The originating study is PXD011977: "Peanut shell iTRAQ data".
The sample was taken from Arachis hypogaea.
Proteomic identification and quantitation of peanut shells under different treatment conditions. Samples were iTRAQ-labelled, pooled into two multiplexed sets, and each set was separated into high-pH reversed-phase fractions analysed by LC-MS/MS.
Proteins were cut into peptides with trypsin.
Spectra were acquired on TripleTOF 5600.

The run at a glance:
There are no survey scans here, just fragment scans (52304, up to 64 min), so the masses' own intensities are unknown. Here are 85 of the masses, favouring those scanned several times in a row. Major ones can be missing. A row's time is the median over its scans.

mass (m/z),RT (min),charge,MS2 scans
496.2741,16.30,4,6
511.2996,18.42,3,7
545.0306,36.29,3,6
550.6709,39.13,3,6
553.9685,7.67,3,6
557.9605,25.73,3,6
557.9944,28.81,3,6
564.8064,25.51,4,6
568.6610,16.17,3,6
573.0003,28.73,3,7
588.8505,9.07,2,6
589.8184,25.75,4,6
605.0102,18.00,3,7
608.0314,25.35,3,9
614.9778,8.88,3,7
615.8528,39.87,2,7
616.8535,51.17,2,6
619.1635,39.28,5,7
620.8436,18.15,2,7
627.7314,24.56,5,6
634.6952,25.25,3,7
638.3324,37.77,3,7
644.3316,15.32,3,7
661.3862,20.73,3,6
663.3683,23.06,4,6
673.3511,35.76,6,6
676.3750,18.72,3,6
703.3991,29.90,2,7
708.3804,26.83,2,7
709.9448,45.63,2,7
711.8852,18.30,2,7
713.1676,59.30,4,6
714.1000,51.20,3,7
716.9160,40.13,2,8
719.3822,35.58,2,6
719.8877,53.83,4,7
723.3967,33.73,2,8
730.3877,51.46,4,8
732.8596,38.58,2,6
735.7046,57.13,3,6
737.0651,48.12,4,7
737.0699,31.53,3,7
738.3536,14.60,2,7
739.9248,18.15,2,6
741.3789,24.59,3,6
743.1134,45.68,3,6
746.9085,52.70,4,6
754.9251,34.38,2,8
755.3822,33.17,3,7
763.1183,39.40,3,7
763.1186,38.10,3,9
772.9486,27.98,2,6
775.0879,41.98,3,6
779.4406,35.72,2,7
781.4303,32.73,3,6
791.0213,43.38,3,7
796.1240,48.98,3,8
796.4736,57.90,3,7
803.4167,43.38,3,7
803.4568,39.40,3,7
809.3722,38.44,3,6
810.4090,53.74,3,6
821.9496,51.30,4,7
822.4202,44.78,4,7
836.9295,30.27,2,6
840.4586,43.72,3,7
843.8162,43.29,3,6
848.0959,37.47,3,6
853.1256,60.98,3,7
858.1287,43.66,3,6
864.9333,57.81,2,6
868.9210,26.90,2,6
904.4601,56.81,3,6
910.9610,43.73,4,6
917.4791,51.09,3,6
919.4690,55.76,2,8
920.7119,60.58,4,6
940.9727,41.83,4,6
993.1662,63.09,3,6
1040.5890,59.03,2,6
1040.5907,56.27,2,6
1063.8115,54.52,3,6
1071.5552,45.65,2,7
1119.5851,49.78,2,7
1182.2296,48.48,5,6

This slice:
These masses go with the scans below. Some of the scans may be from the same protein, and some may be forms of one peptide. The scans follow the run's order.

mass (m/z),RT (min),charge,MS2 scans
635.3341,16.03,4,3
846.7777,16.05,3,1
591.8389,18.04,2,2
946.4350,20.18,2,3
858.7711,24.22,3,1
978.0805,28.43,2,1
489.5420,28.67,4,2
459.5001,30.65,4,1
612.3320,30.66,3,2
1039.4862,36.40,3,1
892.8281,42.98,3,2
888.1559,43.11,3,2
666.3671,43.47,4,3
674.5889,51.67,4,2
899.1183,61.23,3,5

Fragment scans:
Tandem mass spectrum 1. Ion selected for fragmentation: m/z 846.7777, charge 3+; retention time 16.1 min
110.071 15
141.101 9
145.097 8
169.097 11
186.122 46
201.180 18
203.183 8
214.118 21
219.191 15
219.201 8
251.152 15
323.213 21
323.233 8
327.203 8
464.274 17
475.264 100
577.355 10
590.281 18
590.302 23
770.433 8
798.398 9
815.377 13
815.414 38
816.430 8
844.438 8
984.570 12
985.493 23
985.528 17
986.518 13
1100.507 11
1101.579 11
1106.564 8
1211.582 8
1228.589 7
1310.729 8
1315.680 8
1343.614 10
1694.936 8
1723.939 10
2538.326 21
Call: [+304.2054]-NVLHLTNVDQN[+0.9840]GLPQN[+0.9840]GSVGR - about even, 40%
Assignments:
110.071,imm H
475.264,y5
590.281,y6
815.414,y8
985.493,y10
1211.582,y12-NH3
1228.589,y12
1310.729,b9
1343.614,y13
1723.939,b13
2538.326,parent

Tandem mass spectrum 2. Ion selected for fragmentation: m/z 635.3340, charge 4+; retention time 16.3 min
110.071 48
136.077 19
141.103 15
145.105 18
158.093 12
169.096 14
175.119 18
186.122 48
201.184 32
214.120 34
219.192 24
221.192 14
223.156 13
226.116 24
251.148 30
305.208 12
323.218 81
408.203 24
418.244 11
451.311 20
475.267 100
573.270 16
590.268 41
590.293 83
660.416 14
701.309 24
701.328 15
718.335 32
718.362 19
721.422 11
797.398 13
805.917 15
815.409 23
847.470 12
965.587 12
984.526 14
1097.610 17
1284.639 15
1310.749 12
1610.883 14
Call: [+304.2054]-NVLHLTNVDQN[+0.9840]GLPQN[+0.9840]GSVGR - about even, 45%; else [+304.2054]-N[+0.9840]VLHLTNVDQNGLPQN[+0.9840]GSVGR - less likely, 25%; else [+304.2054]-NVLHLTN[+0.9840]VDQNGLPQN[+0.9840]GSVGR - less likely, 10%
Assignments, taking the likeliest candidate:
110.071,imm H
158.093,y1-NH3
175.119,y1
214.120,int(NV)
408.203,y8²⁺
418.244,y4
475.267,y5
573.270,y6-NH3
590.293,y6
701.328,y7-NH3
718.362,y7
797.398,y8-H2O
805.917,b12²⁺
815.409,y8
965.587,b6-NH3
1310.749,b9
1610.883,b12

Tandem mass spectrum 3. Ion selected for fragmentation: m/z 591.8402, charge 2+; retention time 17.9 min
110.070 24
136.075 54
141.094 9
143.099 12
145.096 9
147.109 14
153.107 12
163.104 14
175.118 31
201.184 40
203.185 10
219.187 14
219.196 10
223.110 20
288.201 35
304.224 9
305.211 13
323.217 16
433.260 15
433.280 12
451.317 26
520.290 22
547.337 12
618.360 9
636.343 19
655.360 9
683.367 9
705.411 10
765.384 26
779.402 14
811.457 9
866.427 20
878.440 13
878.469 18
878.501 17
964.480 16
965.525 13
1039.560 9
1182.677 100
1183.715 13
Call: [+304.2054]-IEASVGFR - about even, 45%; else [+304.2054]-IESNFLR - about even, 40%
Assignments, taking the likeliest candidate:
175.118,y1
305.211,intact tag
547.337,b2
636.343,y6
705.411,b4
765.384,y7
1182.677,parent

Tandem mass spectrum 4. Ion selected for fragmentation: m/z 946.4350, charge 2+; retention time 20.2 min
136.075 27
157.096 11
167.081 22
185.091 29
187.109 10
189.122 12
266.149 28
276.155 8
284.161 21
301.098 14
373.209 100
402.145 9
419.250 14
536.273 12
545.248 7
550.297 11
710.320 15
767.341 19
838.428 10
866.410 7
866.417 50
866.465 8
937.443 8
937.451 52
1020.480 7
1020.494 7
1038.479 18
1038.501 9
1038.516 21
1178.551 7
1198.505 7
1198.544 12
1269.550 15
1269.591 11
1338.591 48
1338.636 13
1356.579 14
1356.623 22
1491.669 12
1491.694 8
Call: [+304.2054]-NMC[+57.0215]GVATC[+57.0215]ASYPSVA - more likely than not, 75%
Assignments:
136.075,imm Y
157.096,int(GV)
167.081,int(PS-H2O)
185.091,int(PS)
187.109,int(SV)
189.122,y2
266.149,int(PSV-H2O)
276.155,y3
284.161,int(PSV)
373.209,y4
419.250,b1
536.273,y5
550.297,b2
710.320,b3
767.341,b4
866.417,b5
937.443,parent-H2O²⁺
937.451,b6
1020.494,b7-H2O
1038.501,b7
1198.544,b8
1269.550,b9
1338.591,b10-H2O
1356.623,b10

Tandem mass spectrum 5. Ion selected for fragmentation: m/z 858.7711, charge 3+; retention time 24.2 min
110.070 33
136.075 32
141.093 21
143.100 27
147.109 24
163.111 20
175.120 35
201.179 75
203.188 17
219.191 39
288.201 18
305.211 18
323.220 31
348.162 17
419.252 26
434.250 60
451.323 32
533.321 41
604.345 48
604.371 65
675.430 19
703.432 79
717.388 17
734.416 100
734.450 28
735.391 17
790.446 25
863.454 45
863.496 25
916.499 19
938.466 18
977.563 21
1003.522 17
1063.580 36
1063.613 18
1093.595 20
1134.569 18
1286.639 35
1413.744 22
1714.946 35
Call: [+304.2054]-EVAVSSGSAC[+57.0215]TSASLEPSYVLR - highly likely, 90%
Assignments:
136.075,imm Y
175.120,y1
288.201,y2
305.211,intact tag
434.250,b1
533.321,b2
604.371,b3
675.430,a4
703.432,b4
717.388,y6-NH3
734.416,y6
790.446,b5
863.454,y7
916.499,b7-H2O
1003.522,b8-H2O
1063.580,y9

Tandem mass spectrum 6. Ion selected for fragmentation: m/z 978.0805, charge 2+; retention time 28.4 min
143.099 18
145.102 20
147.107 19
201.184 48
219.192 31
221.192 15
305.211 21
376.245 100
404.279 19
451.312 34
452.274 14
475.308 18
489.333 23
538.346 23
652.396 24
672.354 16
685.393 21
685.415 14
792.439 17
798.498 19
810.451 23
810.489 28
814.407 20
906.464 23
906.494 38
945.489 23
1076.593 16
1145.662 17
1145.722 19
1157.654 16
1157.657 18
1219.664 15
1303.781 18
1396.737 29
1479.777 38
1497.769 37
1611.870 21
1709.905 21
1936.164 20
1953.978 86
Call: [+304.2054]-ALYSAPIHIFSK[+304.2054] - almost certain, 99%
Assignments:
305.211,intact tag
376.245,b1
451.312,y1
489.333,b2
538.346,y2
652.396,b3
685.415,y3
792.439,b5-H2O
798.498,y4
810.451,b5
1157.657,b8
1303.781,y9

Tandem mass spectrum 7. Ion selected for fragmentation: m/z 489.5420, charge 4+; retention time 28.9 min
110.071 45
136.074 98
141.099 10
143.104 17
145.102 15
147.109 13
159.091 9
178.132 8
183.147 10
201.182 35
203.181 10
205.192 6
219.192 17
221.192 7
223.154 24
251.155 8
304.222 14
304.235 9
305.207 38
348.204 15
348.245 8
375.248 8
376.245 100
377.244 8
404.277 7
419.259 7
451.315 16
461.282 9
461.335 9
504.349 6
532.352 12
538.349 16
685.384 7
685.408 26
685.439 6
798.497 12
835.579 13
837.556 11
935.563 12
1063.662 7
The same neutral mass as scan 6, at another charge and at about the same time. The peaks in common include scan 6's b1, y1, y2, y3 and y4.
Call: [+304.2054]-ALYSAPIHIFSK[+304.2054] - almost certain, 99%
Assignments:
110.071,imm H
136.074,imm Y
376.245,b1
451.315,y1
461.282,int(PIHI)
461.335,a2
538.349,y2
685.408,y3
798.497,y4
935.563,y5

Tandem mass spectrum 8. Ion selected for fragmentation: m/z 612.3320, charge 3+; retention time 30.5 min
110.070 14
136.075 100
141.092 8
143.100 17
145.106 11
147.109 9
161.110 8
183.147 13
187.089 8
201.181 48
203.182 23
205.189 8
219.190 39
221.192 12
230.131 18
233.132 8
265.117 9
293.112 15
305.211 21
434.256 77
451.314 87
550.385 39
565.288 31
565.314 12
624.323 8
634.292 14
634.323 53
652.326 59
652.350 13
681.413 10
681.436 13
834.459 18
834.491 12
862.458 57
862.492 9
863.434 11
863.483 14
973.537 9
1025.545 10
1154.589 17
Call: [+304.2054]-EMSPLYEMVK[+304.2054] - almost certain, 99%
Assignments:
136.075,imm Y
265.117,int(YE-CO)
293.112,int(YE)
305.211,intact tag
434.256,b1
451.314,y1
550.385,y2
565.288,b2
624.323,a3
634.292,int(PLYEM)
634.323,b3-H2O
652.326,b3
681.436,y3
862.458,b5
973.537,y5
1025.545,b6
1154.589,b7

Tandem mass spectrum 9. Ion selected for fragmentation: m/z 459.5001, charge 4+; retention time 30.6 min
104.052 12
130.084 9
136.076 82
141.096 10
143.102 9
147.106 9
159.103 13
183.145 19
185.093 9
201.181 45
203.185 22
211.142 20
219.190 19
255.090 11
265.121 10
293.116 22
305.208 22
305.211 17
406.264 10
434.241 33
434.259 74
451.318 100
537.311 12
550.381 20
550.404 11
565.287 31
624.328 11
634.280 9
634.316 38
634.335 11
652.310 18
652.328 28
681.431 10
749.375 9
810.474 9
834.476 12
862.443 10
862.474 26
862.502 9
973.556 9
Same neutral mass as scan 8, at another charge and at about the same time. Shared peaks include that scan's b1, b2, b3, b5, y1, y2 and y3.
Call: [+304.2054]-EMSPLYEMVK[+304.2054] - almost certain, 99%
Assignments:
104.052,imm M
136.076,imm Y
185.093,int(SP)
211.142,int(PL)
305.211,intact tag
406.264,a1
434.259,b1
451.318,y1
537.311,a2
550.381,y2
565.287,b2
624.328,a3
634.316,b3-H2O
652.328,b3
681.431,y3
749.375,b4
810.474,y4
862.474,b5

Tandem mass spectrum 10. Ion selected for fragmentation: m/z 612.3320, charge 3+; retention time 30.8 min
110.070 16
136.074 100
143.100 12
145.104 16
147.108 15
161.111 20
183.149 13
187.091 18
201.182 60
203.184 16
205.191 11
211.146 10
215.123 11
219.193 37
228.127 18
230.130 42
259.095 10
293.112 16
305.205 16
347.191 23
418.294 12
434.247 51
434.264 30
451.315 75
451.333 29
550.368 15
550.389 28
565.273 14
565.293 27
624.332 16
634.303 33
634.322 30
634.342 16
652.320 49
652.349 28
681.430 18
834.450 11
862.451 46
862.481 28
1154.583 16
The same precursor as scan 8 and at about the same time. Shared peaks include scan 8's b1, b2, b3, b5, b7, y1, y2 and y3.
Call: [+304.2054]-EMSPLYEMVK[+304.2054] - almost certain, 99%
Assignments:
136.074,imm Y
293.112,int(YE)
434.247,b1
451.315,y1
550.389,y2
565.293,b2
624.332,a3
634.322,b3-H2O
652.320,b3
681.430,y3
862.451,b5
1154.583,b7

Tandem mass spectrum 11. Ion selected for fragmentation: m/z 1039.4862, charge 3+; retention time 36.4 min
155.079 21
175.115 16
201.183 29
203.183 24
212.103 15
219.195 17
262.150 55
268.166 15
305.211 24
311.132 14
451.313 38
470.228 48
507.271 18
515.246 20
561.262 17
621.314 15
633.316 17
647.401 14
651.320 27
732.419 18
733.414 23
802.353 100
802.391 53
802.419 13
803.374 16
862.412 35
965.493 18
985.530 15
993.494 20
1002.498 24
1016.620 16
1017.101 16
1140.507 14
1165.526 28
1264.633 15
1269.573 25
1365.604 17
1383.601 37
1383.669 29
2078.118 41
Call: [+304.2054]-SDGSPNMFENPGLSDVYSIPGSSPDSR - highly likely, 90%
Assignments:
155.079,int(PG)
175.115,y1
212.103,int(PN)
262.150,y2
268.166,int(PGL)
305.211,intact tag
507.271,b2
561.262,y5
633.316,b4-H2O
651.320,b4
802.353,y8
862.412,b6
1002.498,y10
1140.507,b8
1165.526,y11
1264.633,y12
1269.573,b9
1365.604,b10-H2O
1383.601,b10

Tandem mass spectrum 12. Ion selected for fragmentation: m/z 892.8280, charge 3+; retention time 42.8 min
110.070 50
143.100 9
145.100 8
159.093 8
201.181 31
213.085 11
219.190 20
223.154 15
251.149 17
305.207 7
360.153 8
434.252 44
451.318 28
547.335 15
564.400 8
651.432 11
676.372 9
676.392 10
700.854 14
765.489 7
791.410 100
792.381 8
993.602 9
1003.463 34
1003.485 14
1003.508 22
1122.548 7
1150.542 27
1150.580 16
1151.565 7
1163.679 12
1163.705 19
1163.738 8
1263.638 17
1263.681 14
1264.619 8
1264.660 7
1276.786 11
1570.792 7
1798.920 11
Call: [+304.2054]-EIEDPDFIHIGIDINSIK[+304.2054] - almost certain, 99%
Assignments:
110.070,imm H
213.085,int(DP)
223.154,int(IH-CO)
251.149,int(IH)
360.153,int(PDF)
434.252,b1
451.318,y1
547.335,b2
564.400,y2
651.432,y3
676.372,b3
700.854,b9²⁺
765.489,y4
791.410,b4
993.602,y6
1003.485,b6
1150.542,b7
1163.705,y8
1263.638,b8
1276.786,y9
1570.792,b11
1798.920,b13

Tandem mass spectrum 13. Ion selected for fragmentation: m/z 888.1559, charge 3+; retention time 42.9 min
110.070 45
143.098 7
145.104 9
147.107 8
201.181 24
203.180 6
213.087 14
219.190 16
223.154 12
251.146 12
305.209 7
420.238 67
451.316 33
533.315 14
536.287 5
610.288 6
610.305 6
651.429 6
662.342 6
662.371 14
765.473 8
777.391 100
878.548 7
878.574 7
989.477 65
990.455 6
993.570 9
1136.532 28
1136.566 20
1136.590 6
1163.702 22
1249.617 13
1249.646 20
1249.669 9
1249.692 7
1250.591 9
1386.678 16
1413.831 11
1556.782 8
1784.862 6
Call: [+304.2054]-DIEDPDFIHIGIDINSIK[+304.2054] - almost certain, 99%
Assignments:
110.070,imm H
213.087,int(DP)
305.209,intact tag
420.238,b1
451.316,y1
533.315,b2
651.429,y3
662.371,b3
765.473,y4
777.391,b4
878.574,y5
989.477,b6
993.570,y6
1136.532,b7
1163.702,y8
1249.617,b8
1386.678,b9
1413.831,y10
1556.782,b11

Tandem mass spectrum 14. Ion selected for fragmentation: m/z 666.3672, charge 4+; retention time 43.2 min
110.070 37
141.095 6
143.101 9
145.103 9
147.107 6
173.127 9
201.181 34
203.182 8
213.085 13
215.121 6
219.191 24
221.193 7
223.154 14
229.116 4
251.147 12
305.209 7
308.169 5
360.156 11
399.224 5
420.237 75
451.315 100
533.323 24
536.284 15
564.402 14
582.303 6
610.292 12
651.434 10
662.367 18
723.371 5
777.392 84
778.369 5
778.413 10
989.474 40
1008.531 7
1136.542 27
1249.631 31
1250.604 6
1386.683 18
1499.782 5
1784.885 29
The same neutral mass as scan 13, in a different charge state and at about the same time. Recurring here: that scan's b3, b4, b6, b7, b8, b9, y1 and y3.
Call: [+304.2054]-DIEDPDFIHIGIDINSIK[+304.2054] - almost certain, 99%
Assignments:
110.070,imm H
213.085,int(DP)
229.116,int(ID)
308.169,int(HIG)
360.156,int(PDF)
399.224,int(IGID)
420.237,b1
451.315,y1
533.323,b2
564.402,y2
651.434,y3
662.367,b3
777.392,b4
989.474,b6
1136.542,b7
1249.631,b8
1386.683,b9
1499.782,b10
1784.885,b13

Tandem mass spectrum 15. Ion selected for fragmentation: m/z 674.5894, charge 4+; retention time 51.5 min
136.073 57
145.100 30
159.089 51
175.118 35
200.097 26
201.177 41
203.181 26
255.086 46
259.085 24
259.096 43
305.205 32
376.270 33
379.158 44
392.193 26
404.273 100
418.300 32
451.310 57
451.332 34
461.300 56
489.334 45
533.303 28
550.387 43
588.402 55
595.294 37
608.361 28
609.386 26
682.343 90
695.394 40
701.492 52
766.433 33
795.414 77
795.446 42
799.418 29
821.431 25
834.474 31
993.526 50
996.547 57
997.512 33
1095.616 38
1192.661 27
Call: [+304.2054]-VGFSGSTGQYAQANDILSWSFR - highly likely, 90%
Assignments:
136.073,imm Y
159.089,imm W
175.118,y1
379.158,int(FSGS)
392.193,y3-NH3
404.273,b1
461.300,b2
595.294,y4
608.361,b3
682.343,y5
695.394,b4
795.414,y6
821.431,b6-H2O
997.512,b8

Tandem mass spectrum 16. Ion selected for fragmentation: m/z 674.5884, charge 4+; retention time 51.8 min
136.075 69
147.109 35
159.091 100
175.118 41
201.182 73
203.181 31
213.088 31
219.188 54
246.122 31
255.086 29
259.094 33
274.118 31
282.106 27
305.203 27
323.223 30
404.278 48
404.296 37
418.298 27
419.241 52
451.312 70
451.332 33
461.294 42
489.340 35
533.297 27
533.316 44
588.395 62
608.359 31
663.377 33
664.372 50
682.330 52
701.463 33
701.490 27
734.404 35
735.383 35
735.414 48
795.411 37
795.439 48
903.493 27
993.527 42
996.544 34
The same precursor as scan 15 and at about the same time. Recurring here: that scan's b1, b2, b3, y1, y5 and y6.
Call: [+304.2054]-VGFSGSTGQYAQANDILSWSFR - about even, 60%
Assignments:
136.075,imm Y
159.091,imm W
175.118,y1
404.278,b1
461.294,b2
608.359,b3
682.330,y5
734.404,b5-H2O
795.411,y6

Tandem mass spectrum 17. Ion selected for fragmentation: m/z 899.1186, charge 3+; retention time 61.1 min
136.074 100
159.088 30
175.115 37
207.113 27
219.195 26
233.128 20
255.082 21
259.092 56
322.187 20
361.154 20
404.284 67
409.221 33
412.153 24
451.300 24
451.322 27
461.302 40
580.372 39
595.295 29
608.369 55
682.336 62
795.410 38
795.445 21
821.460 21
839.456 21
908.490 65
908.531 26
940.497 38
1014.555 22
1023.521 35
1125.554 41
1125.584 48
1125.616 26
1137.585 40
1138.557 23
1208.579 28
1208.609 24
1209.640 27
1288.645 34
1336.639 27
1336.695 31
Same neutral mass as scan 15, at another charge, but 10 min later. Recurring here: that scan's b1, b2, b3, y4, y5 and y6.
Call: [+304.2054]-VGFSGSTGQYAQANDILSWSFR - almost certain, 99%
Assignments:
136.074,imm Y
322.187,y2
404.284,b1
409.221,y3
461.302,b2
580.372,a3
595.295,y4
608.369,b3
682.336,y5
795.410,y6
821.460,b6-H2O
839.456,b6
908.490,y7
940.497,b7
1023.521,y8
1125.584,b9
1137.585,y9
1208.609,y10
1288.645,b10
1336.639,y11

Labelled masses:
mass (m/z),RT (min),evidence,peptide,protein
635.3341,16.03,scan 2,[+304.2054]-NVLHLTNVDQN[+0.9840]GLPQN[+0.9840]GSVGR (only a guess),"Legume lectin domain-containing protein (A0A445CGD5), if the peptide is right"
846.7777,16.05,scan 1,[+304.2054]-NVLHLTNVDQN[+0.9840]GLPQN[+0.9840]GSVGR (only a guess),"Legume lectin domain-containing protein (A0A445CGD5), if the peptide is right"
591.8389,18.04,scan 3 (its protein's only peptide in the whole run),[+304.2054]-IEASVGFR (only a guess),"Plus3 domain-containing protein (A0A444ZWL9), if the peptide is right (rests on one peptide)"
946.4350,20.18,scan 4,[+304.2054]-NMC[+57.0215]GVATC[+57.0215]ASYPSVA (uncertain),-
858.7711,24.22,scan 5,[+304.2054]-EVAVSSGSAC[+57.0215]TSASLEPSYVLR,Aminotransferase class V domain-containing protein (A0A444ZAT5)
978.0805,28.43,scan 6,[+304.2054]-ALYSAPIHIFSK[+304.2054],Legume lectin domain-containing protein (A0A445CGD5)
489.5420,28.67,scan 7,[+304.2054]-ALYSAPIHIFSK[+304.2054],Legume lectin domain-containing protein (A0A445CGD5)
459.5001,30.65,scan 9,[+304.2054]-EMSPLYEMVK[+304.2054],Aminotransferase class V domain-containing protein (A0A444ZAT5)
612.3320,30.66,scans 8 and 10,[+304.2054]-EMSPLYEMVK[+304.2054],Aminotransferase class V domain-containing protein (A0A444ZAT5)
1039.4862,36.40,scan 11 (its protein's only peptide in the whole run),[+304.2054]-SDGSPNMFENPGLSDVYSIPGSSPDSR,WPP domain-interacting protein (A0A444XBF6) (rests on one peptide)
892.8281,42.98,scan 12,[+304.2054]-EIEDPDFIHIGIDINSIK[+304.2054],a variant or close relative of Legume lectin domain-containing protein (A0A445CGD5)
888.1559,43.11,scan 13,[+304.2054]-DIEDPDFIHIGIDINSIK[+304.2054],Legume lectin domain-containing protein (A0A445CGD5)
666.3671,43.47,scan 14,[+304.2054]-DIEDPDFIHIGIDINSIK[+304.2054],Legume lectin domain-containing protein (A0A445CGD5)
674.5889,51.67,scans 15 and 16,[+304.2054]-VGFSGSTGQYAQANDILSWSFR,Legume lectin domain-containing protein (A0A445CGD5)
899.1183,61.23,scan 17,[+304.2054]-VGFSGSTGQYAQANDILSWSFR,Legume lectin domain-containing protein (A0A445CGD5)

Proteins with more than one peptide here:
- Scans 5, 8, 9 and 10: 2 peptides of Aminotransferase class V domain-containing protein (Ahy_B05g079754, A0A444ZAT5). These scans cover residues 258-279 and 321-330 of its 343 residues.
- Scans 6, 7, 12, 13, 14, 15 and 17: 4 peptides of Legume lectin domain-containing protein (Ahy_A07g036498, A0A445CGD5) or of its close relatives. Scans 1, 2 and 16 may belong here too.